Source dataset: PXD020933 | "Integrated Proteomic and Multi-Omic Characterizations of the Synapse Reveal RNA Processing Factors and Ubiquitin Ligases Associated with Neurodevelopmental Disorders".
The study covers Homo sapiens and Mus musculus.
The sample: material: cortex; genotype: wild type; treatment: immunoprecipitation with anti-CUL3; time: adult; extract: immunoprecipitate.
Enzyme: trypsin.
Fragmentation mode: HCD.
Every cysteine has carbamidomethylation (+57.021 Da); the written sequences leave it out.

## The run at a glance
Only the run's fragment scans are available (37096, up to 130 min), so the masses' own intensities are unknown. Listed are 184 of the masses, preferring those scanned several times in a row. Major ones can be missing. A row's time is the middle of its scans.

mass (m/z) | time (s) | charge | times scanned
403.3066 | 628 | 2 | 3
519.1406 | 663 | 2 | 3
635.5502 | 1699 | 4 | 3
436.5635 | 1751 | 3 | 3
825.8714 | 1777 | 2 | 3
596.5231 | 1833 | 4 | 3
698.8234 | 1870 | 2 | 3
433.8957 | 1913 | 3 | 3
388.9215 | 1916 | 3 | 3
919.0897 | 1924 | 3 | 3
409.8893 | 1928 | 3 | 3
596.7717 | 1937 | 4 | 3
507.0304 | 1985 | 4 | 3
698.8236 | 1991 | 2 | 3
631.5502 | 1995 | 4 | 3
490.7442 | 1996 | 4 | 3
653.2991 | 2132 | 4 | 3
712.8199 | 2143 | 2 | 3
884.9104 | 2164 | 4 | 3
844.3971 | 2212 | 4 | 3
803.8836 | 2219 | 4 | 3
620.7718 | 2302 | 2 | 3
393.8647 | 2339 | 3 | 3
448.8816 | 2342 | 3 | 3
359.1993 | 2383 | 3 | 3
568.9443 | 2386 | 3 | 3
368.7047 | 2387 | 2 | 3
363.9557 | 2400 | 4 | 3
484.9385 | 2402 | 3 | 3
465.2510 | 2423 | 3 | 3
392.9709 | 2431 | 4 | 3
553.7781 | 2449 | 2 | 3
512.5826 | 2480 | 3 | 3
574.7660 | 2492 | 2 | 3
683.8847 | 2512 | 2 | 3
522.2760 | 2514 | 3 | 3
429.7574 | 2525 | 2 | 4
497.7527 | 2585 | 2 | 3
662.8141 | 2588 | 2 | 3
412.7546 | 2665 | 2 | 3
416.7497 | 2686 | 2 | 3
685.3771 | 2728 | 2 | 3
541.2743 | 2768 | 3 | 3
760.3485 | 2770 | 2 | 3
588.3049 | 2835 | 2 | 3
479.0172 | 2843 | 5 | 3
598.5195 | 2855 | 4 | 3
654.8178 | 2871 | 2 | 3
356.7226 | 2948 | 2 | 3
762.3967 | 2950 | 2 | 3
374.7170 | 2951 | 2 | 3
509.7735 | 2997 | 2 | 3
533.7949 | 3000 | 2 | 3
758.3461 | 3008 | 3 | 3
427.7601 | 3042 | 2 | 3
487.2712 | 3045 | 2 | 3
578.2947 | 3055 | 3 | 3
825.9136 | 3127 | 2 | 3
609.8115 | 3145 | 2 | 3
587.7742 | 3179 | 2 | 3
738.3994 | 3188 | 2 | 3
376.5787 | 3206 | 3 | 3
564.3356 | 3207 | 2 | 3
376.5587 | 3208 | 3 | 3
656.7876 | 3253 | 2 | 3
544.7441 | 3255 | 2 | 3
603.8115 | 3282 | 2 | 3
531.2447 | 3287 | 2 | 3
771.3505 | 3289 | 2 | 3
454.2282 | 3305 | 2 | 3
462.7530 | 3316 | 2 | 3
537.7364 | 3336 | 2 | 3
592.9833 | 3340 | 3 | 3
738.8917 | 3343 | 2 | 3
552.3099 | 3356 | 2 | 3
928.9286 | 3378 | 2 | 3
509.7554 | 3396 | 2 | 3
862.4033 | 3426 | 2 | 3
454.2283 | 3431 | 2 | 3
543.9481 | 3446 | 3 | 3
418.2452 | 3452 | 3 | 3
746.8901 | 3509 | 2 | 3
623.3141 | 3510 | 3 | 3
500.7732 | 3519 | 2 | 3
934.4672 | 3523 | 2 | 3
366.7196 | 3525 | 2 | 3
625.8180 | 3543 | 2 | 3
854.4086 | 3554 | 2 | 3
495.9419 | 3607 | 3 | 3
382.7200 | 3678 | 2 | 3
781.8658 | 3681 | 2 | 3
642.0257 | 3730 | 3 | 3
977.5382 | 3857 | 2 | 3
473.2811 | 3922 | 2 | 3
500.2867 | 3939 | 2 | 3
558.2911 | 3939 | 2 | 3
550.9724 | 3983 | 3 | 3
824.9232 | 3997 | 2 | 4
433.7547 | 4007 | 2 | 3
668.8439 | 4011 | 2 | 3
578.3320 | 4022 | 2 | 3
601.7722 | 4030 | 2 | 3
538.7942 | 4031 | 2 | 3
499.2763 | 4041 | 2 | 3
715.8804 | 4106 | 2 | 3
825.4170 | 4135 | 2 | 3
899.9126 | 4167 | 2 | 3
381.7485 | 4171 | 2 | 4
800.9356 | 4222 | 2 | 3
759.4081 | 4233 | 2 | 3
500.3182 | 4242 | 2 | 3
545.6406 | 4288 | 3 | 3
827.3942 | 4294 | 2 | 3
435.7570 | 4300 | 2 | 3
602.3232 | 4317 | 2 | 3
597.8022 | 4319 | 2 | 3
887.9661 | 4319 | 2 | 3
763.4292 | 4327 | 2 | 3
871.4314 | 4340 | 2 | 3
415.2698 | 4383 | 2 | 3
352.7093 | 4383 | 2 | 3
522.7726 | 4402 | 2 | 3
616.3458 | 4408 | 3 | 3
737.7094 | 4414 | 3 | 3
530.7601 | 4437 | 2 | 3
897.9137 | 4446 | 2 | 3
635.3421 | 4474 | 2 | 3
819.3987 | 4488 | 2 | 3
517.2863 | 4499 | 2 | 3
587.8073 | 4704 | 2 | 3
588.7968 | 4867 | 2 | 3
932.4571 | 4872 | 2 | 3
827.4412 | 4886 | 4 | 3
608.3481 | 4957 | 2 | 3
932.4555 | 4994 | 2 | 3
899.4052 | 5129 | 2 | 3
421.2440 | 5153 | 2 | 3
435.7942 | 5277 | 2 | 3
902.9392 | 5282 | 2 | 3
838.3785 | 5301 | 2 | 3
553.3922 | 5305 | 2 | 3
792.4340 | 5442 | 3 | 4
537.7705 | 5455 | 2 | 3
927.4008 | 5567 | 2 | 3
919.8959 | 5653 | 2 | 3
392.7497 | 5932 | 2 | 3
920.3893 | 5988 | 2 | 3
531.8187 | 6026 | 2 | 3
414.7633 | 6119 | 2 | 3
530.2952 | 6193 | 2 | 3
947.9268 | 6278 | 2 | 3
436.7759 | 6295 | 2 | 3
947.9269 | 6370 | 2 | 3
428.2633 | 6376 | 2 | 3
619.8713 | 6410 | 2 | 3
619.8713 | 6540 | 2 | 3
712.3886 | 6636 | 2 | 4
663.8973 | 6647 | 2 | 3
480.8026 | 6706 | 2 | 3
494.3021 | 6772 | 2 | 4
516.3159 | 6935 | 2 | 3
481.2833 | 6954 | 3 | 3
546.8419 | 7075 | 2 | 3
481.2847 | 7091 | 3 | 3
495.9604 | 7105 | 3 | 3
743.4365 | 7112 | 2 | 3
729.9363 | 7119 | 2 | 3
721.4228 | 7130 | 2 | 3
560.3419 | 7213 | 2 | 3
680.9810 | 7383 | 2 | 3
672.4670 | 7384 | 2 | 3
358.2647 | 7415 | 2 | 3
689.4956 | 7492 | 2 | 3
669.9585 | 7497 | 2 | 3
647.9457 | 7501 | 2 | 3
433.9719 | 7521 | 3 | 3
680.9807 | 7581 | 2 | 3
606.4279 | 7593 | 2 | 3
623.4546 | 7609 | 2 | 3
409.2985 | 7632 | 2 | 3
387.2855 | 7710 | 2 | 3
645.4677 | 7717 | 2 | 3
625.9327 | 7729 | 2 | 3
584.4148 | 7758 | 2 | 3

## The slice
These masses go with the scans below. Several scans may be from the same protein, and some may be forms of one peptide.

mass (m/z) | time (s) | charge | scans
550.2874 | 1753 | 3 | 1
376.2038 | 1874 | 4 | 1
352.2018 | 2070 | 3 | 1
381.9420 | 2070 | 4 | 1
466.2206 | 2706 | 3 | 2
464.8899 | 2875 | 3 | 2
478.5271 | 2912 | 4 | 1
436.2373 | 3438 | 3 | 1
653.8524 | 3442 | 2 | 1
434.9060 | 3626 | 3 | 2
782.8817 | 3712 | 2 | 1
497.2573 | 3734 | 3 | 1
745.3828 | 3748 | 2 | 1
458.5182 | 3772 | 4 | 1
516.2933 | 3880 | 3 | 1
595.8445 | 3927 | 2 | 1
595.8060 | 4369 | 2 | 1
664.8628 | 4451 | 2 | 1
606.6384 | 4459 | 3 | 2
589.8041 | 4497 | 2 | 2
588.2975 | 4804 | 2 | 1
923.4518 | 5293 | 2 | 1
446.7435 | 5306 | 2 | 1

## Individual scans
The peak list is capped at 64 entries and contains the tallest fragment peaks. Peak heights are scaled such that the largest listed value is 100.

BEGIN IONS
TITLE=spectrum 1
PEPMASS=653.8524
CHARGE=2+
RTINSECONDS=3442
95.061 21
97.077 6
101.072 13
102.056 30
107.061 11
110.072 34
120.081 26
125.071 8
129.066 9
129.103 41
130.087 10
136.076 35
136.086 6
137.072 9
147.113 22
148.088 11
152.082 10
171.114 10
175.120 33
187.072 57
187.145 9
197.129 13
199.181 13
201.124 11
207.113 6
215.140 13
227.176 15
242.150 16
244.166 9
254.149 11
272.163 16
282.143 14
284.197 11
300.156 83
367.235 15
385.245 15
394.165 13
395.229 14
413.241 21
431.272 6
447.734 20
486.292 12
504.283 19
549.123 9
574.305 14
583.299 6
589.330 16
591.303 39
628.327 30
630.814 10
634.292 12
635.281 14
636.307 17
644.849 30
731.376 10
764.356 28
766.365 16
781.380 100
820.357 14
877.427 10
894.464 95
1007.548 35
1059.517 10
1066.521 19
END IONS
Labelled peaks: 147.11 = y1 +K | 431.27 = y3 +QR | 591.30 = y4 +C | 781.38 = y5 +W[Trp->Kynurenin] | 894.46 = y6 +L | 447.73 = y6²⁺ | 1007.55 = y7 +L | 504.28 = y7²⁺ | 589.33 = y9²⁺ +GL | 187.07 = b2 +EG | 300.16 = b3 +L | 413.24 = b4 +L | 129.10 = y1-H2O | 130.09 = y1-NH3 | 764.36 = y5-NH3 | 282.14 = b3-H2O | 395.23 = b4-H2O | 102.06 = a1 | 272.16 = a3 | 385.25 = a4 | 644.85 = parent-H2O²⁺ | 171.11 = int. GL | 199.18 = int. LL-CO | 227.18 = int. LL | 284.20 = int. GLL | 101.07 = Q immonium
Peptide call: EGLLLW[Trp->Kynurenin]CQRK (90%)

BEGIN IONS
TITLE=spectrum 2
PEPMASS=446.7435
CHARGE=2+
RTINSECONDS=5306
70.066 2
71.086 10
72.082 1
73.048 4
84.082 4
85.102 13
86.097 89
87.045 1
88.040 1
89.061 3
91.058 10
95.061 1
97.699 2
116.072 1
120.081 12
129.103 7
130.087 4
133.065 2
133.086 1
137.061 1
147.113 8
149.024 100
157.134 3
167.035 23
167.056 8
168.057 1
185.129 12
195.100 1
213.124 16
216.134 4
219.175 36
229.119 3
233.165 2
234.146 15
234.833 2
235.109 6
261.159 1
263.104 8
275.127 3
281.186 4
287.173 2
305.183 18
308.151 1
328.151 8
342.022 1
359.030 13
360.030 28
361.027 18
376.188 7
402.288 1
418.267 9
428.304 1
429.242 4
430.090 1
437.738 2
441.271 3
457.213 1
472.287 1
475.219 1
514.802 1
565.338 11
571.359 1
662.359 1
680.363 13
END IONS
Labelled peaks: 147.11 = y1 +K | 234.15 = y2 +S | 305.18 = y3 +A | 418.27 = y4 +I | 565.34 = y5 +F | 680.36 = y6 +D | 213.12 = b2 +[Formyl]-AL | 328.15 = b3 +D | 475.22 = b4 +F | 129.10 = y1-H2O | 130.09 = y1-NH3 | 216.13 = y2-H2O | 287.17 = y3-H2O | 662.36 = y6-H2O | 457.21 = b4-H2O | 185.13 = a2 | 437.74 = parent-H2O²⁺ | 376.19 = int. LDF | 84.08 = K-NH3 immonium | 86.10 = L/I immonium | 88.04 = D immonium | 120.08 = F immonium
Peptide call: [Formyl]-ALDFIASK (85%)

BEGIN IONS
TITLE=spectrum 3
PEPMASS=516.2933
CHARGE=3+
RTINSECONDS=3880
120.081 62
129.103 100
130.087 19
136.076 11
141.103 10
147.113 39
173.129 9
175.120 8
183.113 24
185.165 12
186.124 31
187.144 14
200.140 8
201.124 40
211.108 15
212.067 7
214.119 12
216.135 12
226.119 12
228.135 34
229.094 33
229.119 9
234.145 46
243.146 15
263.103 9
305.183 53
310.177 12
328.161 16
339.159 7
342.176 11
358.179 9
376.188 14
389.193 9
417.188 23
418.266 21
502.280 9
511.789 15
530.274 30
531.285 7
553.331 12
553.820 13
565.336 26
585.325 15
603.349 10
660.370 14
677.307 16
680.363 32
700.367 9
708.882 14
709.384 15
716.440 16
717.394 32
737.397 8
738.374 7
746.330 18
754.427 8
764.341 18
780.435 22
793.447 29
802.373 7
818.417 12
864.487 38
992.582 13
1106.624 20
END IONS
Compared with scan 2, this peptide measures about 654.39 Da heavier. Shared peaks include scan 2's y1, y2, y3, y4, y5 and y6.
Labelled peaks: 147.11 = y1 +K | 234.15 = y2 +S | 305.18 = y3 +A | 418.27 = y4 +I | 565.34 = y5 +F | 680.36 = y6 +D | 793.45 = y7 +L | 864.49 = y8 +A | 992.58 = y9 +K | 1106.62 = y10 +N | 553.82 = y10²⁺ | 603.35 = y11²⁺ +V | 660.37 = y12²⁺ +N | 717.39 = y13²⁺ +N | 228.14 = b2 +IN | 342.18 = b3 +N | 754.43 = b7 | 129.10 = y1-H2O | 130.09 = y1-NH3 | 216.14 = y2-H2O | 201.12 = y4-NH3²⁺ | 708.88 = y13-NH3²⁺ | 211.11 = b2-NH3 | 737.40 = b7-NH3 | 200.14 = a2 | 186.12 = int. NV-CO | 214.12 = int. NV | 229.09 = int. NN | 229.12 = int. LD | 243.15 = int. NK | 263.10 = int. DF | 328.16 = int. NNV | 376.19 = int. LDF | 120.08 = F immonium | 709.38 = y13-NH3²⁺ 13C
Peptide call: INNVNKALDFIASK (99%)

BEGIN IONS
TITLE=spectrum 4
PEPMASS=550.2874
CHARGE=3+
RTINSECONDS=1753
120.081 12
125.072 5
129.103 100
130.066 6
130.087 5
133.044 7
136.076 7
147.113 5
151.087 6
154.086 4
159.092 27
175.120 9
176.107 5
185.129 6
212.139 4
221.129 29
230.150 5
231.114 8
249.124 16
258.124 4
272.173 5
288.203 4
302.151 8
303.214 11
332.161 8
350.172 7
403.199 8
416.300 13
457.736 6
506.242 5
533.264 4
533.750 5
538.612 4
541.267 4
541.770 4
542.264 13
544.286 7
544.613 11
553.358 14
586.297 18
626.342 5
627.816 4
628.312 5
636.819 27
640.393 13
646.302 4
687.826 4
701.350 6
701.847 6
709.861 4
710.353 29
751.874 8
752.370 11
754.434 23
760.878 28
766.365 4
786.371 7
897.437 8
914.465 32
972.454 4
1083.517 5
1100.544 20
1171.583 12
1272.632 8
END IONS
Labelled peaks: 147.11 = y1 +K | 303.21 = y2 +R | 416.30 = y3 +L | 553.36 = y4 +H | 640.39 = y5 +S | 754.43 = y6 +N | 914.47 = y7 +C | 457.74 = y7²⁺ | 1100.54 = y8 +W | 1171.58 = y9 +A | 586.30 = y9²⁺ | 1272.63 = y10 +T | 636.82 = y10²⁺ | 710.35 = y11²⁺ +F | 760.88 = y12²⁺ +T | 230.15 = b2 +KT | 751.87 = b12²⁺ | 129.10 = y1-H2O | 130.09 = y1-NH3 | 897.44 = y7-NH3 | 1083.52 = y8-NH3 | 541.77 = y8-H2O²⁺ | 542.26 = y8-NH3²⁺ | 627.82 = y10-H2O²⁺ | 701.35 = y11-H2O²⁺ | 752.37 = y12-NH3²⁺ | 212.14 = b2-H2O | 544.29 = parent-H2O³⁺ | 544.61 = parent-NH3³⁺ | 221.13 = int. TF-CO | 231.11 = int. TF-H2O | 249.12 = int. TF | 258.12 = int. AW | 332.16 = int. TFT-H2O | 350.17 = int. TFT | 506.24 = int. FTAW | 120.08 = F immonium | 133.04 = C(cam) immonium | 159.09 = W immonium | 628.31 = y10-H2O²⁺ 13C | 701.85 = y11-H2O²⁺ 13C
Peptide call: KTFTAWCNSHLRK (99%)

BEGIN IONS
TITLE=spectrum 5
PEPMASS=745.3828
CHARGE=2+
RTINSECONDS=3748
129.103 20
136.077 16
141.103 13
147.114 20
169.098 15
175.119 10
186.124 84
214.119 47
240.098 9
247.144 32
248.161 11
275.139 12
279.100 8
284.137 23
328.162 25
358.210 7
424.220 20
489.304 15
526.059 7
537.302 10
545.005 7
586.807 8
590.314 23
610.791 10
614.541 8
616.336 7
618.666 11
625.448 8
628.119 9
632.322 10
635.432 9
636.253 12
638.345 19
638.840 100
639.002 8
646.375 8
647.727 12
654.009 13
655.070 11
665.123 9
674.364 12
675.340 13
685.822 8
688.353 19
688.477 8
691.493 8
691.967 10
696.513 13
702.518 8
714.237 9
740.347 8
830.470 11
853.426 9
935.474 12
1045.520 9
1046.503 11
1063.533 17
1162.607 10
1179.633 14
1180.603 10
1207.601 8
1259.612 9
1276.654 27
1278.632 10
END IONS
Labelled peaks: 147.11 = y1 +K | 424.22 = y3 +SW[Trp->Kynurenin] | 537.30 = y4 +I | 674.36 = y5 +H | 935.47 = y7 +NF | 1063.53 = y8 +Q | 1162.61 = y9 +V | 1276.65 = y10 +N | 688.35 = y11²⁺ +V | 214.12 = b2 +NV | 328.16 = b3 +N | 129.10 = y1-H2O | 1045.52 = y8-H2O | 1046.50 = y8-NH3 | 1259.61 = y10-NH3 | 186.12 = a2
Peptide call: NVNVQNFHISW[Trp->Kynurenin]K (90%)

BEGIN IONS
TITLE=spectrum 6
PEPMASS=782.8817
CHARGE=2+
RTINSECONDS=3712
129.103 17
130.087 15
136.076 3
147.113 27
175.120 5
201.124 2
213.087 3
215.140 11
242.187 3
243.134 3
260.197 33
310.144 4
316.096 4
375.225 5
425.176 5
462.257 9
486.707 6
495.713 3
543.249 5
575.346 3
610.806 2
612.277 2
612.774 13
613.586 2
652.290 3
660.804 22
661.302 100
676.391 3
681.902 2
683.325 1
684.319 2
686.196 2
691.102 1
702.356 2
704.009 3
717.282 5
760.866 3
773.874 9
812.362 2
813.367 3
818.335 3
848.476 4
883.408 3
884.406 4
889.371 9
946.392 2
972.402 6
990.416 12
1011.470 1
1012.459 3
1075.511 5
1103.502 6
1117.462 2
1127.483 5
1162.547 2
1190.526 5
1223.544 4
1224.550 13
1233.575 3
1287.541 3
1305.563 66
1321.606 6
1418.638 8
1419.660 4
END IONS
Labelled peaks: 147.11 = y1 +K | 260.20 = y2 +I | 375.23 = y3 +D | 462.26 = y4 +S | 575.35 = y5 +L | 676.39 = y6 +T | 848.48 = y8 +TA | 717.28 = b5 | 818.34 = b6 +T | 889.37 = b7 +A | 990.42 = b8 +T | 495.71 = b8²⁺ | 1103.50 = b9 +L | 1190.53 = b10 +S | 1305.56 = b11 +D | 1418.64 = b12 +I | 129.10 = y1-H2O | 130.09 = y1-NH3 | 242.19 = y2-H2O | 972.40 = b8-H2O | 486.71 = b8-H2O²⁺ | 543.25 = b9-H2O²⁺ | 1287.54 = b11-H2O | 1075.51 = a9 | 1162.55 = a10 | 773.87 = parent-H2O²⁺ | 201.12 = int. LS | 215.14 = int. TL | 136.08 = Y immonium
Peptide call: H[Oxidation]RDYETATLSDIK (35%)

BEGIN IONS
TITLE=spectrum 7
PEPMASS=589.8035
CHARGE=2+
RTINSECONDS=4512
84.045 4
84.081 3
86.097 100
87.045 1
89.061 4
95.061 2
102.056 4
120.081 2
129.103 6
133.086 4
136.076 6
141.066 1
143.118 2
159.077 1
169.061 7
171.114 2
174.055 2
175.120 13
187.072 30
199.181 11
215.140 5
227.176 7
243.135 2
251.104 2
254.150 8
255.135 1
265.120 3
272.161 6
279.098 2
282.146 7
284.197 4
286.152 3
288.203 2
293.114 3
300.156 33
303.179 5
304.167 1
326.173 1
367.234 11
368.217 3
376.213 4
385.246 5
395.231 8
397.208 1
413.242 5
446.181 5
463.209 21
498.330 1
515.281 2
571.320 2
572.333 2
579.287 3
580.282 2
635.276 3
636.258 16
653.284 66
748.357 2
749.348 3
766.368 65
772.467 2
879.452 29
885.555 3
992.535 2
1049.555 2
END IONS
Compared with scan 1, this peptide measures about 128.10 Da lighter. Recurring here: that scan's b2, b3 and b4. Moved by the same mass: that scan's y3 to 303.18 (y2 here), y4 to 463.21 (y3 here), y5 to 653.28 (y4 here), y6 to 766.37 (y5 here), y7 to 879.45 (y6 here).
Labelled peaks: 175.12 = y1 +R | 303.18 = y2 +Q | 463.21 = y3 +C | 653.28 = y4 +W[Trp->Kynurenin] | 766.37 = y5 +L | 879.45 = y6 +L | 992.54 = y7 +L | 1049.56 = y8 +G | 187.07 = b2 +EG | 300.16 = b3 +L | 413.24 = b4 +L | 286.15 = y2-NH3 | 446.18 = y3-NH3 | 635.28 = y4-H2O | 636.26 = y4-NH3 | 749.35 = y5-NH3 | 169.06 = b2-H2O | 282.15 = b3-H2O | 395.23 = b4-H2O | 102.06 = a1 | 159.08 = a2 | 272.16 = a3 | 385.25 = a4 | 143.12 = int. GL-CO | 171.11 = int. GL | 199.18 = int. LL-CO | 227.18 = int. LL | 284.20 = int. GLL | 304.17 = int. LW[Trp->Kynurenin] | 84.05 = E-H2O immonium | 86.10 = L/I immonium
Peptide call: EGLLLW[Trp->Kynurenin]CQR (90%)

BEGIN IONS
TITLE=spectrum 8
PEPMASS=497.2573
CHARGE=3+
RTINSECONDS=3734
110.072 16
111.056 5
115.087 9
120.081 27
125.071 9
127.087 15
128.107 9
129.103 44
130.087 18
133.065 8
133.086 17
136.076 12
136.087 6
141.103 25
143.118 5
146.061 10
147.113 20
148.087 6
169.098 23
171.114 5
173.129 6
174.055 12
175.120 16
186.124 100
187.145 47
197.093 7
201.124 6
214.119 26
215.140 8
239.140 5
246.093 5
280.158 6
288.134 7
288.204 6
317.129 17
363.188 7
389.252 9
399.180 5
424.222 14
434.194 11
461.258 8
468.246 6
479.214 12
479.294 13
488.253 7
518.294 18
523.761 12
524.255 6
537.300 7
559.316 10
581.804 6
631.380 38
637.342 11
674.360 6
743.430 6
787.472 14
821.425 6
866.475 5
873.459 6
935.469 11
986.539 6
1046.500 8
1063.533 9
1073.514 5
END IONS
The same neutral mass as scan 5, at another charge and at about the same time. Shared peaks include scan 5's b2, y1, y3, y4, y5, y7 and y8.
Labelled peaks: 147.11 = y1 +K | 169.10 = y2²⁺ +W[Trp->Kynurenin] | 424.22 = y3 +S | 537.30 = y4 +I | 674.36 = y5 +H | 821.43 = y6 +F | 935.47 = y7 +N | 468.25 = y7²⁺ | 1063.53 = y8 +Q | 581.80 = y9²⁺ +V | 214.12 = b2 +NV | 129.10 = y1-H2O | 130.09 = y1-NH3 | 1046.50 = y8-NH3 | 523.76 = y8-NH3²⁺ | 197.09 = b2-NH3 | 186.12 = a2 | 399.18 = int. NFH | 110.07 = H immonium | 120.08 = F immonium
Peptide call: NVNVQNFHISW[Trp->Kynurenin]K (90%)

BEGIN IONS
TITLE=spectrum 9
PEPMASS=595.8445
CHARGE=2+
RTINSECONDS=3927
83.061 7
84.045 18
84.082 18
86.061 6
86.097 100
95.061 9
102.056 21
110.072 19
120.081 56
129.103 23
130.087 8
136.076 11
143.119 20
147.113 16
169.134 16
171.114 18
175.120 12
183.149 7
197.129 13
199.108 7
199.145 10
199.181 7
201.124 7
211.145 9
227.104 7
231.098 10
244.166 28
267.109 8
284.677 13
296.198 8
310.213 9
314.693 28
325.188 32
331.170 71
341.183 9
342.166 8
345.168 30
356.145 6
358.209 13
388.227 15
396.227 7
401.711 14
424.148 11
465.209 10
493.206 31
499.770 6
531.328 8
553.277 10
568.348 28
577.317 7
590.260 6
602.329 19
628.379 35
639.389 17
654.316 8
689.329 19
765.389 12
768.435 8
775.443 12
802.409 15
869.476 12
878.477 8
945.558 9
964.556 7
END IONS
Labelled peaks: 147.11 = y1 +K | 964.56 = y9 | 342.17 = b3 +[Acetyl]-ALD | 602.33 = b5 +FI | 129.10 = y1-H2O | 130.09 = y1-NH3 | 86.06 = a1 | 199.15 = a2 | 84.08 = K-NH3 immonium | 86.10 = L/I immonium | 120.08 = F immonium
Peptide call: [Acetyl]-ALDFIASKGVK (25%)

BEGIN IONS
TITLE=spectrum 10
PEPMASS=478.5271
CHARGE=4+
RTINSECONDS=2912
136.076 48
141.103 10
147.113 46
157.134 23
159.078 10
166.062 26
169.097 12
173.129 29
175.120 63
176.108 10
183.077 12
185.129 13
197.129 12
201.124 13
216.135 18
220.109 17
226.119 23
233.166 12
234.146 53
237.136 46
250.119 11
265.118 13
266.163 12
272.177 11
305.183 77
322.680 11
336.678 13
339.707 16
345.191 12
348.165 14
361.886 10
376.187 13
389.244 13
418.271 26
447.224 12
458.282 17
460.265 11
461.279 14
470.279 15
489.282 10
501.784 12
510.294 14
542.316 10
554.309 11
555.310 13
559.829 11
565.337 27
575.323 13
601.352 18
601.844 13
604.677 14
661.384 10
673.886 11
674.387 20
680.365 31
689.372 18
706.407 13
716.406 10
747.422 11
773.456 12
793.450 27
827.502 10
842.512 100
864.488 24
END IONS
Against scan 3, the neutral mass is about 364.22 Da heavier. Shared peaks include scan 3's y1, y2, y3, y4, y5, y6, y7 and y8. Moved by the same mass: that scan's b3 to 706.41 (b6 here).
Labelled peaks: 147.11 = y1 +K | 234.15 = y2 +S | 305.18 = y3 +A | 418.27 = y4 +I | 565.34 = y5 +F | 680.37 = y6 +D | 793.45 = y7 +L | 864.49 = y8 +A | 604.68 = y16³⁺ | 237.14 = b2 +VH | 706.41 = b6 | 460.27 = b8²⁺ +VN | 559.83 = b10²⁺ +KA | 673.89 = b12²⁺ +LD | 747.42 = b13²⁺ +F | 216.14 = y2-H2O | 201.12 = y4-NH3²⁺ | 689.37 = b6-NH3 | 345.19 = b6-NH3²⁺ | 157.13 = int. AL-CO | 159.08 = int. AS | 185.13 = int. AL | 266.16 = int. HK | 376.19 = int. LDF | 447.22 = int. ALDF
Peptide call: VHKINNVNKALDFIASK (99%)

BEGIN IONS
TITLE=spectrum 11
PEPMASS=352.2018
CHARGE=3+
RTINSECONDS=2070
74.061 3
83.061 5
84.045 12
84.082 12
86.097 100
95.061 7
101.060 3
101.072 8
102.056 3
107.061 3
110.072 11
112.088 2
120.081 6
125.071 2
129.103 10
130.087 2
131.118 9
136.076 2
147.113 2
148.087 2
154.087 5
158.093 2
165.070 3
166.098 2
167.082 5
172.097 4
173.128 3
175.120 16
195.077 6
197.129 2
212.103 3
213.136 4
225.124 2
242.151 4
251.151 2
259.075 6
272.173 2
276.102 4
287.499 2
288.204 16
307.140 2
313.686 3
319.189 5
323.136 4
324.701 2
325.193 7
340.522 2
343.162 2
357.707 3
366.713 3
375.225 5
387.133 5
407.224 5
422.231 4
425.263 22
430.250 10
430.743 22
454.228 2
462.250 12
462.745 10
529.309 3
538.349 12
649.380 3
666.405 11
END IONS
Labelled peaks: 175.12 = y1 +R | 288.20 = y2 +L | 425.26 = y3 +H | 213.14 = y3²⁺ | 538.35 = y4 +L | 666.41 = y5 +Q | 407.22 = y6²⁺ +M[Oxidation] | 242.15 = b2 +LQ | 158.09 = y1-NH3 | 649.38 = y5-NH3 | 325.19 = y5-NH3²⁺ | 375.23 = y6-CH4SO²⁺ | 462.75 = y7-NH3²⁺ | 225.12 = b2-NH3 | 251.15 = int. LH | 276.10 = int. QM[Oxidation] | 84.05 = Q-NH3 immonium | 86.10 = L/I immonium | 101.07 = Q immonium | 110.07 = H immonium | 112.09 = R-NH3 immonium
Peptide call: LQM[Oxidation]QLHLR (99%)

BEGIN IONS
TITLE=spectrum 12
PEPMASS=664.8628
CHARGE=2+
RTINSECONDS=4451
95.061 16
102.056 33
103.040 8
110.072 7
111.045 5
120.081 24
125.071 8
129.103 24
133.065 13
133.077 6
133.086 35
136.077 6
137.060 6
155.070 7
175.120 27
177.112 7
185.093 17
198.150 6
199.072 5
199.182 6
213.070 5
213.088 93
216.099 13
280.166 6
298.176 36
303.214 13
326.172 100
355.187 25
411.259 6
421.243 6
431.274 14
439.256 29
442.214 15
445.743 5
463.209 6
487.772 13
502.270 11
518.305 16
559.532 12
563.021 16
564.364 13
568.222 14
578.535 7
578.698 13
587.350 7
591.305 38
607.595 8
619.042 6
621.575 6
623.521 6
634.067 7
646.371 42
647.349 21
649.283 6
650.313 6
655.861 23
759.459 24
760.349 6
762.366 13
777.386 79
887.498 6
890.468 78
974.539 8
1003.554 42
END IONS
Labelled peaks: 303.21 = y2 +RK | 431.27 = y3 +Q | 591.31 = y4 +C | 777.39 = y5 +W | 890.47 = y6 +L | 445.74 = y6²⁺ | 1003.55 = y7 +L | 213.09 = b2 +[Delta:H(2)C(2)]-EG | 326.17 = b3 +L | 439.26 = b4 +L | 129.10 = y1-H2O | 421.24 = b4-H2O | 185.09 = a2 | 298.18 = a3 | 411.26 = a4 | 655.86 = parent-H2O²⁺ | 102.06 = E immonium
Peptide call: [Delta:H(2)C(2)]-EGLLLWCQRK (85%)

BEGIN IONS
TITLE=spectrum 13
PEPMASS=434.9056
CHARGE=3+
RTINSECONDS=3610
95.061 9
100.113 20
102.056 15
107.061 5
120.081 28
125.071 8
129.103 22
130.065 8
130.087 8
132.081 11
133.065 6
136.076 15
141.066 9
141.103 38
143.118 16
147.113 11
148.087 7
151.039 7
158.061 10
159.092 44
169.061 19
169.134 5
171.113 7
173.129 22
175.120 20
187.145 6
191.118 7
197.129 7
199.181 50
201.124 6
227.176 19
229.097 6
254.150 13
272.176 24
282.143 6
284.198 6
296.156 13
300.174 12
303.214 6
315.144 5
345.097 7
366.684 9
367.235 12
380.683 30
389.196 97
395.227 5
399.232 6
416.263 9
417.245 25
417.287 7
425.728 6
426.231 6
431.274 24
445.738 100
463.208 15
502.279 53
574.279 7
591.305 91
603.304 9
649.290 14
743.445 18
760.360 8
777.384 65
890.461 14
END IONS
Compared with scan 1, this peptide measures about 4.00 Da lighter. Recurring here: that scan's y1, y3 and y4. Shifted by that mass, divided by the ion's charge: that scan's y5 to 777.38, y6 to 890.46, y6²⁺ to 445.74, y7²⁺ to 502.28.
Labelled peaks: 147.11 = y1 +K | 303.21 = y2 +R | 431.27 = y3 +Q | 591.31 = y4 +C | 296.16 = y4²⁺ | 777.38 = y5 +W | 389.20 = y5²⁺ | 890.46 = y6 +L | 445.74 = y6²⁺ | 502.28 = y7²⁺ +L | 129.10 = y1-H2O | 130.09 = y1-NH3 | 574.28 = y4-NH3 | 760.36 = y5-NH3 | 380.68 = y5-NH3²⁺ | 169.06 = b2-H2O | 282.14 = b3-H2O | 395.23 = b4-H2O | 102.06 = a1 | 143.12 = int. GL-CO | 171.11 = int. GL | 199.18 = int. LL-CO | 227.18 = int. LL | 272.18 = int. LW-CO | 284.20 = int. GLL | 300.17 = int. LW | 159.09 = W immonium
Peptide call: EGLLLWCQRK (99%)

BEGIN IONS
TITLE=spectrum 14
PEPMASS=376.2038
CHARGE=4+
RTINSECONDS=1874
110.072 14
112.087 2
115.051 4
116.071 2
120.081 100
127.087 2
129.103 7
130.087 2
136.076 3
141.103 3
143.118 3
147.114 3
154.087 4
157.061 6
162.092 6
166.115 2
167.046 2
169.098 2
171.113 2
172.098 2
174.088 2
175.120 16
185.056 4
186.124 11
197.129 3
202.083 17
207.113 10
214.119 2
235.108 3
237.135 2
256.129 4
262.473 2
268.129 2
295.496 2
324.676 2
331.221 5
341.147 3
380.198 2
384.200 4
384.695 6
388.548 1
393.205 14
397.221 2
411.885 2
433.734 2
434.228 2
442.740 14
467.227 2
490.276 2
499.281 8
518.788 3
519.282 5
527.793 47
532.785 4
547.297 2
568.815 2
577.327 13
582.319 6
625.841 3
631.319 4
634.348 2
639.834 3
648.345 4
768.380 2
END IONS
Labelled peaks: 175.12 = y1 +R | 331.22 = y2 +R | 166.12 = y2²⁺ | 547.30 = y4 +SE | 648.35 = y5 +T | 324.68 = y5²⁺ | 393.21 = y6²⁺ +H | 262.47 = y6³⁺ | 442.74 = y7²⁺ +V | 295.50 = y7³⁺ | 499.28 = y8²⁺ +L | 527.79 = y9²⁺ +G | 577.33 = y10²⁺ +V | 634.35 = y11²⁺ +N | 235.11 = b2 +FS | 631.32 = y5-NH3 | 768.38 = y6-NH3 | 384.20 = y6-H2O²⁺ | 384.70 = y6-NH3²⁺ | 433.73 = y7-H2O²⁺ | 434.23 = y7-NH3²⁺ | 490.28 = y8-H2O²⁺ | 518.79 = y9-H2O²⁺ | 519.28 = y9-NH3²⁺ | 568.82 = y10-NH3²⁺ | 625.84 = y11-NH3²⁺ | 207.11 = a2 | 143.12 = int. GL-CO | 171.11 = int. GL | 174.09 = int. SN-CO | 186.12 = int. NV-CO | 202.08 = int. SN | 214.12 = int. NV | 237.14 = int. VH | 110.07 = H immonium | 112.09 = R-NH3 immonium | 120.08 = F immonium
Peptide call: FSNVGLVHTSERR (99%)

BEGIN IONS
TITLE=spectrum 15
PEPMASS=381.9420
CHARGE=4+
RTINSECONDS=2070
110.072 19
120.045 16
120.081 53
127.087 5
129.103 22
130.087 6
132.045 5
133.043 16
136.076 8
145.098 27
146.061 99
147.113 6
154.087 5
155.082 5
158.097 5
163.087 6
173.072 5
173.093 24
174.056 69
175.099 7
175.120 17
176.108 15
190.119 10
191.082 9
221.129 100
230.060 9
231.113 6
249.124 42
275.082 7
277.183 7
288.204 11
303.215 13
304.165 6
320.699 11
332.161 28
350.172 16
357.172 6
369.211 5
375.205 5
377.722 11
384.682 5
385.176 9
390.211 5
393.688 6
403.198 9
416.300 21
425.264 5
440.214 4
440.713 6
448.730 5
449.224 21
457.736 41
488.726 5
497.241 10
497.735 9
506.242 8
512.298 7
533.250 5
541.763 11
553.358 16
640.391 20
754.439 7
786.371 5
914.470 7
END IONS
Relative to scan 4, the neutral mass is about 124.10 Da lighter. The peaks in common include scan 4's y1, y2, y3, y4, y5, y6, y7 and y7²⁺.
Labelled peaks: 147.11 = y1 +K | 303.22 = y2 +R | 416.30 = y3 +L | 553.36 = y4 +H | 277.18 = y4²⁺ | 640.39 = y5 +S | 320.70 = y5²⁺ | 754.44 = y6 +N | 377.72 = y6²⁺ | 914.47 = y7 +C | 457.74 = y7²⁺ | 249.12 = b2 +TF | 350.17 = b3 +T | 129.10 = y1-H2O | 130.09 = y1-NH3 | 369.21 = y6-NH3²⁺ | 448.73 = y7-H2O²⁺ | 449.22 = y7-NH3²⁺ | 231.11 = b2-H2O | 332.16 = b3-H2O | 403.20 = b4-H2O | 221.13 = a2 | 145.10 = int. TA-CO | 155.08 = int. TA-H2O | 173.09 = int. TA | 275.08 = int. CN | 110.07 = H immonium | 120.08 = F immonium | 133.04 = C(cam) immonium
Peptide call: TFTAW[Trp->Kynurenin]CNSHLRK (90%)

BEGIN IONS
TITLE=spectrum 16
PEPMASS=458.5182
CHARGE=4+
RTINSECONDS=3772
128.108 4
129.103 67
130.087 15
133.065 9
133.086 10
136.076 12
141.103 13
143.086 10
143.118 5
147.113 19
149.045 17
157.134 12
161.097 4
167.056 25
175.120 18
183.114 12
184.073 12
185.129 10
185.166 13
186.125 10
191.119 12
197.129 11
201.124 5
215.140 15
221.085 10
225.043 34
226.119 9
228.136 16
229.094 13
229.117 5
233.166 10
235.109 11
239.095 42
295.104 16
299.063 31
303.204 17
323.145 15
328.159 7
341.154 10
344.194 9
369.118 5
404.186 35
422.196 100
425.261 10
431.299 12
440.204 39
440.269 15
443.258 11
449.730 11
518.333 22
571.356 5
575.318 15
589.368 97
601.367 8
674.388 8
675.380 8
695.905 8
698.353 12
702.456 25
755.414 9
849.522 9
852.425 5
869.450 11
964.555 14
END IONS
Relative to scan 3, this peptide measures about 284.19 Da heavier. Recurring here: that scan's b2 and y1. Moved by the same mass: scan 3's y2 to 518.33 (y5 here), y3 to 589.37 (y6 here), y4 to 702.46 (y7 here), y5 to 849.52 (y8 here), y6 to 964.56 (y9 here).
Labelled peaks: 147.11 = y1 +K | 303.20 = y3 +GV | 431.30 = y4 +K | 518.33 = y5 +S | 589.37 = y6 +A | 197.13 = y6³⁺ | 702.46 = y7 +I | 849.52 = y8 +F | 425.26 = y8²⁺ | 964.56 = y9 +D | 695.91 = y13²⁺ | 228.14 = b2 +IN | 129.10 = y1-H2O | 130.09 = y1-NH3 | 571.36 = y6-H2O | 344.19 = int. ASKG
Peptide call: INNVNKALDFIASKGVK (99%)

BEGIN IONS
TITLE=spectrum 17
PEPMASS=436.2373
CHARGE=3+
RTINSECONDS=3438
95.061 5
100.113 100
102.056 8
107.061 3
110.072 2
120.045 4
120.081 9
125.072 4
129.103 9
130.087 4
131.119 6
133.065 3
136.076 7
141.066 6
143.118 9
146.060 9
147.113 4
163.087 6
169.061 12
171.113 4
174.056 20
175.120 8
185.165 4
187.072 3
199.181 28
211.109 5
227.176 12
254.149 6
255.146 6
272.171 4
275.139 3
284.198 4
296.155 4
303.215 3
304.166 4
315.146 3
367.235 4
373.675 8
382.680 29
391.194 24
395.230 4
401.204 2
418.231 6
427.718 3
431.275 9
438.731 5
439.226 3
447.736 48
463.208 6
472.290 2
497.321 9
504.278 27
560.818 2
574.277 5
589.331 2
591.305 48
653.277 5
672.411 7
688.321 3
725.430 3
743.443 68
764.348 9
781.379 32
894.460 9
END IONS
The same neutral mass as scan 1, at another charge and at about the same time. Shared peaks include that scan's y1, y3, y4, y5, y6, y6²⁺, y7²⁺ and y9²⁺.
Labelled peaks: 147.11 = y1 +K | 303.22 = y2 +R | 431.28 = y3 +Q | 591.31 = y4 +C | 296.16 = y4²⁺ | 781.38 = y5 +W[Trp->Kynurenin] | 391.19 = y5²⁺ | 894.46 = y6 +L | 447.74 = y6²⁺ | 504.28 = y7²⁺ +L | 560.82 = y8²⁺ +L | 589.33 = y9²⁺ +G | 187.07 = b2 +EG | 129.10 = y1-H2O | 130.09 = y1-NH3 | 574.28 = y4-NH3 | 764.35 = y5-NH3 | 382.68 = y5-NH3²⁺ | 439.23 = y6-NH3²⁺ | 169.06 = b2-H2O | 395.23 = b4-H2O | 102.06 = a1 | 143.12 = int. GL-CO | 171.11 = int. GL | 199.18 = int. LL-CO | 227.18 = int. LL | 284.20 = int. GLL | 304.17 = int. LW[Trp->Kynurenin]
Peptide call: EGLLLW[Trp->Kynurenin]CQRK (90%)

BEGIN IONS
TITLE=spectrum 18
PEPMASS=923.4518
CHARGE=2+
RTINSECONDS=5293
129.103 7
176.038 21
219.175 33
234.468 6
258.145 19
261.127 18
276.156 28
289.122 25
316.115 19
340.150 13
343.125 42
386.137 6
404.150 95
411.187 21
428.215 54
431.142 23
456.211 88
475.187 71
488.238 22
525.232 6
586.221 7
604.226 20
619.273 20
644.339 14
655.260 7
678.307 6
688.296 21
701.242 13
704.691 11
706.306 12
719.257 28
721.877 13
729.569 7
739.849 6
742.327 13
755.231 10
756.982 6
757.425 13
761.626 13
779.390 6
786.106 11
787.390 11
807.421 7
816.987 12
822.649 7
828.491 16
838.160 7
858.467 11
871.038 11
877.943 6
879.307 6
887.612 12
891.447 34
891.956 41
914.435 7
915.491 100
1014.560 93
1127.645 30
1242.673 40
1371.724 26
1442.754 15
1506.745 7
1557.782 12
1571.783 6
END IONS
Labelled peaks: 276.16 = y2 +EK | 488.24 = y4 +PD | 644.34 = y5 +R | 757.43 = y6 +L | 858.47 = y7 +T | 915.49 = y8 +G | 1014.56 = y9 +V | 1127.65 = y10 +I | 1242.67 = y11 +D | 1371.72 = y12 +E | 1442.75 = y13 +A | 721.88 = y13²⁺ | 1557.78 = y14 +D | 779.39 = y14²⁺ | 176.04 = b1 +[Formyl]-M[Oxidation] | 289.12 = b2 +L | 404.15 = b3 +D | 475.19 = b4 +A | 604.23 = b5 +E | 719.26 = b6 +D | 129.10 = y1-H2O | 258.15 = y2-H2O | 340.15 = b3-CH4SO | 386.14 = b3-H2O | 411.19 = b4-CH4SO | 586.22 = b5-H2O | 655.26 = b6-CH4SO | 701.24 = b6-H2O | 1506.75 = b14-CH4SO | 261.13 = a2 | 891.45 = parent-CH4SO²⁺ | 316.12 = int. DAE | 431.14 = int. DAED | 891.96 = parent-CH4SO²⁺ 13C
Peptide call: [Formyl]-M[Oxidation]LDAEDIVGTLRPDEK (90%)

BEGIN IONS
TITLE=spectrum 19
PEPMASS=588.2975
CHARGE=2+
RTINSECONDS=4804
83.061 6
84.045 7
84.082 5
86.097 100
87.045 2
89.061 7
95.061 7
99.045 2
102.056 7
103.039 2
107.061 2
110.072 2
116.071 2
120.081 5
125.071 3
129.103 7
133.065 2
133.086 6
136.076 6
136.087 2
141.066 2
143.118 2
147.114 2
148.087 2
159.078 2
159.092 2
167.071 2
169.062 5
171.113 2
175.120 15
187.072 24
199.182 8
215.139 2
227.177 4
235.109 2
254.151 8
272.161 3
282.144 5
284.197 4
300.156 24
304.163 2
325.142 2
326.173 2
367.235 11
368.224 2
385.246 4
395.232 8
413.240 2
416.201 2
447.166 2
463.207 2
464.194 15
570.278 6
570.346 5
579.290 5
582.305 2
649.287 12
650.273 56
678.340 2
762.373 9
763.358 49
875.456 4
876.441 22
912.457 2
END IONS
Compared with scan 7, the neutral mass is about 3.01 Da lighter. Shared peaks include that scan's b2, b3, b4 and y1. Moved by the same mass: scan 7's y4 to 650.27, y5 to 763.36, y6 to 876.44.
Labelled peaks: 175.12 = y1 +R | 304.16 = y2 +Q[Deamidated] | 464.19 = y3 +C | 650.27 = y4 +W | 763.36 = y5 +L | 876.44 = y6 +L | 187.07 = b2 +EG | 300.16 = b3 +L | 413.24 = b4 +L | 447.17 = y3-NH3 | 169.06 = b2-H2O | 282.14 = b3-H2O | 395.23 = b4-H2O | 102.06 = a1 | 159.08 = a2 | 272.16 = a3 | 385.25 = a4 | 579.29 = parent-H2O²⁺ | 143.12 = int. GL-CO | 171.11 = int. GL | 199.18 = int. LL-CO | 227.18 = int. LL | 284.20 = int. GLL | 84.05 = E-H2O immonium | 86.10 = L/I immonium | 159.09 = W immonium
Peptide call: EGLLLWCQ[Deamidated]R (99%)

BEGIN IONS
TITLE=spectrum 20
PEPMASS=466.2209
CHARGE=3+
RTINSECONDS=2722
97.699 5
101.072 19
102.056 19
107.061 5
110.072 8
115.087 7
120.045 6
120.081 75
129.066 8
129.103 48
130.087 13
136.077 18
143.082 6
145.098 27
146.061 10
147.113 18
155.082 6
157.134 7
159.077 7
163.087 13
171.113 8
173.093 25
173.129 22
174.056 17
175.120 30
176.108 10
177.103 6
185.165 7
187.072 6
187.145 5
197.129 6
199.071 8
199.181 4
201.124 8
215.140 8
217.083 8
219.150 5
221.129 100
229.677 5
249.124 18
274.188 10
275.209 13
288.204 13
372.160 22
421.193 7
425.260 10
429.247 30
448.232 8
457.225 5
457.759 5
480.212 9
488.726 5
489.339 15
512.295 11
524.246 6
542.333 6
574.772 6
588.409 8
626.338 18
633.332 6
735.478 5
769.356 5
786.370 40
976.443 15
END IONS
Relative to scan 15, this peptide measures about 128.10 Da lighter. The peaks in common include scan 15's b2. Moved by the same mass: that scan's y2 to 175.12 (y1 here), y3 to 288.20 (y2 here), y4 to 425.26 (y3 here), y5 to 512.30 (y4 here), y6 to 626.34 (y5 here).
Labelled peaks: 175.12 = y1 +R | 288.20 = y2 +L | 425.26 = y3 +H | 512.30 = y4 +S | 626.34 = y5 +N | 786.37 = y6 +C | 976.44 = y7 +W[Trp->Kynurenin] | 488.73 = y7²⁺ | 524.25 = y8²⁺ +A | 574.77 = y9²⁺ +T | 249.12 = b2 +TF | 480.21 = y7-NH3²⁺ | 221.13 = a2 | 145.10 = int. TA-CO | 155.08 = int. TA-H2O | 173.09 = int. TA | 110.07 = H immonium | 120.08 = F immonium
Peptide call: TFTAW[Trp->Kynurenin]CNSHLR (90%)

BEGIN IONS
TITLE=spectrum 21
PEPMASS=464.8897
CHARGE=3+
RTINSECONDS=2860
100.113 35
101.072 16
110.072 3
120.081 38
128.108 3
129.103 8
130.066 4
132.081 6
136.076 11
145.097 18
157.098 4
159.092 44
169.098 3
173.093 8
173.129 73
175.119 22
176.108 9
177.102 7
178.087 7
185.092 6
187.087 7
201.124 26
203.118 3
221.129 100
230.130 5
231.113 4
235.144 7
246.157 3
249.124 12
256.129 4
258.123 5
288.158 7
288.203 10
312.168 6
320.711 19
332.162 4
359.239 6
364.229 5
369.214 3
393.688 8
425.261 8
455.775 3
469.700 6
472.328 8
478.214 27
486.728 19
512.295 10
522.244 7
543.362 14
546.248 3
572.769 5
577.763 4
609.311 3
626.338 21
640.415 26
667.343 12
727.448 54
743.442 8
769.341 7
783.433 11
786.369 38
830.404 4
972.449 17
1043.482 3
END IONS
Compared with scan 20, this peptide measures about 3.99 Da lighter. The peaks in common include scan 20's b2, y1, y2, y3, y4, y5 and y6. Shifted by that mass, divided by the ion's charge: that scan's y7 to 972.45, y7²⁺ to 486.73, y8²⁺ to 522.24, y9²⁺ to 572.77.
Labelled peaks: 175.12 = y1 +R | 288.20 = y2 +L | 425.26 = y3 +H | 512.30 = y4 +S | 626.34 = y5 +N | 786.37 = y6 +C | 393.69 = y6²⁺ | 972.45 = y7 +W | 486.73 = y7²⁺ | 1043.48 = y8 +A | 522.24 = y8²⁺ | 572.77 = y9²⁺ +T | 249.12 = b2 +TF | 609.31 = y5-NH3 | 769.34 = y6-NH3 | 478.21 = y7-NH3²⁺ | 231.11 = b2-H2O | 332.16 = b3-H2O | 221.13 = a2 | 145.10 = int. TA-CO | 173.09 = int. TA | 230.13 = int. AW-CO | 258.12 = int. AW | 110.07 = H immonium | 120.08 = F immonium | 159.09 = W immonium
Peptide call: TFTAWCNSHLR (99%)

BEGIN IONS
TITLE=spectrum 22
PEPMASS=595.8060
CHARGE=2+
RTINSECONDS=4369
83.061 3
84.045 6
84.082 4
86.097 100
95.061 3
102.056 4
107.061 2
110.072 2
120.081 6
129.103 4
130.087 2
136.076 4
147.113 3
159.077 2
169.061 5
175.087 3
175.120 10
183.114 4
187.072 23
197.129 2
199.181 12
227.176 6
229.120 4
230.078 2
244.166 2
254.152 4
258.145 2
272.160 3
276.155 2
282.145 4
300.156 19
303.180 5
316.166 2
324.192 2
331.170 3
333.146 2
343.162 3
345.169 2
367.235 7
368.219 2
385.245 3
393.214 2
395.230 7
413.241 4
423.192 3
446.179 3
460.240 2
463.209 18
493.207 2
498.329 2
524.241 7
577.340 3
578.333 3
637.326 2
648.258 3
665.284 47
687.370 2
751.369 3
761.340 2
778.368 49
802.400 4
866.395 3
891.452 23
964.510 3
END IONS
Against scan 7, this peptide measures about 12.01 Da heavier. Recurring here: that scan's b2, b3, b4, y1, y2 and y3. Moved by the same mass: that scan's y4 to 665.28, y5 to 778.37, y6 to 891.45.
Labelled peaks: 175.12 = y1 +R | 303.18 = y2 +Q | 463.21 = y3 +C | 665.28 = y4 +W[Oxidation] | 333.15 = y4²⁺ | 778.37 = y5 +L | 891.45 = y6 +L | 187.07 = b2 +EG | 300.16 = b3 +L | 413.24 = b4 +L | 446.18 = y3-NH3 | 648.26 = y4-NH3 | 761.34 = y5-NH3 | 169.06 = b2-H2O | 282.15 = b3-H2O | 395.23 = b4-H2O | 102.06 = a1 | 159.08 = a2 | 272.16 = a3 | 385.25 = a4 | 199.18 = int. LL-CO | 227.18 = int. LL | 316.17 = int. LW[Oxidation] | 84.05 = E-H2O immonium | 86.10 = L/I immonium
Peptide call: EGLLLW[Oxidation]CQR (90%)

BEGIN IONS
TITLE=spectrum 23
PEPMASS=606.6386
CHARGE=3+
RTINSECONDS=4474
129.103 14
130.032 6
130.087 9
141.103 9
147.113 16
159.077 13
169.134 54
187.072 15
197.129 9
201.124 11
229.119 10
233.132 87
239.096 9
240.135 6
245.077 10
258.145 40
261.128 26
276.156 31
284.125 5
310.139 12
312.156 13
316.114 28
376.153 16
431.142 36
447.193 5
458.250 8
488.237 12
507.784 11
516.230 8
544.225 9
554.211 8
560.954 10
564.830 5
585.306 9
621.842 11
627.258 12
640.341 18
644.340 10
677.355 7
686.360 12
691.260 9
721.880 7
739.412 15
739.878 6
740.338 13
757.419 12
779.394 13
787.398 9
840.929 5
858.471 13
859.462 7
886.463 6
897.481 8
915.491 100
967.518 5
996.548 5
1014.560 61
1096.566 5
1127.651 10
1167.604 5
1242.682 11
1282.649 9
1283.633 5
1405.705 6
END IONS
Against scan 18, the neutral mass is about 28.00 Da lighter. Shared peaks include that scan's y6, y7, y8, y9, y10, y11, y13²⁺ and y14²⁺. Shifted by that mass: that scan's b2 to 261.13, b3 to 376.15, b4 to 447.19, b6 to 691.26.
Labelled peaks: 147.11 = y1 +K | 276.16 = y2 +E | 488.24 = y4 +PD | 644.34 = y5 +R | 757.42 = y6 +L | 858.47 = y7 +T | 915.49 = y8 +G | 458.25 = y8²⁺ | 1014.56 = y9 +V | 507.78 = y9²⁺ | 1127.65 = y10 +I | 1242.68 = y11 +D | 621.84 = y11²⁺ | 686.36 = y12²⁺ +E | 721.88 = y13²⁺ +A | 779.39 = y14²⁺ +D | 261.13 = b2 +M[Oxidation]L | 376.15 = b3 +D | 447.19 = b4 +A | 691.26 = b6 +ED | 129.10 = y1-H2O | 130.09 = y1-NH3 | 258.15 = y2-H2O | 739.41 = y6-H2O | 897.48 = y8-H2O | 996.55 = y9-H2O | 677.36 = y12-H2O²⁺ | 197.13 = b2-CH4SO | 312.16 = b3-CH4SO | 233.13 = a2 | 585.31 = parent-CH4SO³⁺ | 159.08 = int. GT | 187.07 = int. DA | 201.12 = int. LD-CO | 229.12 = int. LD | 245.08 = int. ED | 316.11 = int. DAE | 431.14 = int. DAED
Peptide call: M[Oxidation]LDAEDIVGTLRPDEK (99%)

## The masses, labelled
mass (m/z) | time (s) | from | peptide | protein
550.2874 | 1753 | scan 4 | KTFTAWCNSHLRK | Actn4 (or a close relative)
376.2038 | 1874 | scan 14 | FSNVGLVHTSERR | Srcin1
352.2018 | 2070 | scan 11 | LQM[Oxidation]QLHLR | Srcin1
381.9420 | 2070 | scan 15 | TFTAW[Trp->Kynurenin]CNSHLRK | Actn4 (or a close relative)
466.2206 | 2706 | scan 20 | TFTAW[Trp->Kynurenin]CNSHLR | Actn4 (or a close relative)
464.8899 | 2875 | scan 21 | TFTAWCNSHLR | Actn4 (or a close relative)
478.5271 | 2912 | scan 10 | VHKINNVNKALDFIASK | Actn4
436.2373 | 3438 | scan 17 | EGLLLW[Trp->Kynurenin]CQRK | Actn4 (or a close relative)
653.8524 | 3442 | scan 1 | EGLLLW[Trp->Kynurenin]CQRK | Actn4 (or a close relative)
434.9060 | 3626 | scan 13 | EGLLLWCQRK | Actn4 (or a close relative)
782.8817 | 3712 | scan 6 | H[Oxidation]RDYETATLSDIK (only a guess) | a variant or close relative of Actn4, if the peptide is right
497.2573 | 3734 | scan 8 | NVNVQNFHISW[Trp->Kynurenin]K | Actn4
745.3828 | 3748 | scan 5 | NVNVQNFHISW[Trp->Kynurenin]K | Actn4
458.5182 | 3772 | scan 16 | INNVNKALDFIASKGVK | Actn4
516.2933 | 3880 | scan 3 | INNVNKALDFIASK | Actn4
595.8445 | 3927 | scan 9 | [Acetyl]-ALDFIASKGVK (only a guess) | Actn4 (or a close relative), if the peptide is right
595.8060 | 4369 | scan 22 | EGLLLW[Oxidation]CQR | Actn4 (or a close relative)
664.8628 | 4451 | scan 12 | [Delta:H(2)C(2)]-EGLLLWCQRK | Actn4 (or a close relative)
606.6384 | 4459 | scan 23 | M[Oxidation]LDAEDIVGTLRPDEK | a variant or close relative of Actn4
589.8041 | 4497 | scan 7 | EGLLLW[Trp->Kynurenin]CQR | Actn4 (or a close relative)
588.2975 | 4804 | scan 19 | EGLLLWCQ[Deamidated]R | Actn4 (or a close relative)
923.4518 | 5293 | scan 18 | [Formyl]-M[Oxidation]LDAEDIVGTLRPDEK | a variant or close relative of Actn4
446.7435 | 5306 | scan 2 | [Formyl]-ALDFIASK | Actn4 (or a close relative)

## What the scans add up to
- Scans 1, 2, 3, 4, 5, 7, 8, 10, 12, 13, 15, 16, 17, 18, 19, 20, 21, 22 and 23: 11 peptides of Alpha-actinin-4 (Actn4, P57780) or of its close relatives. Scans 6 and 9 may belong here too.
- Scans 11 and 14: 2 peptides of SRC kinase signaling inhibitor 1 (Srcin1, Q9QWI6). These scans cover residues 78-90 and 715-722 of its 1250 residues.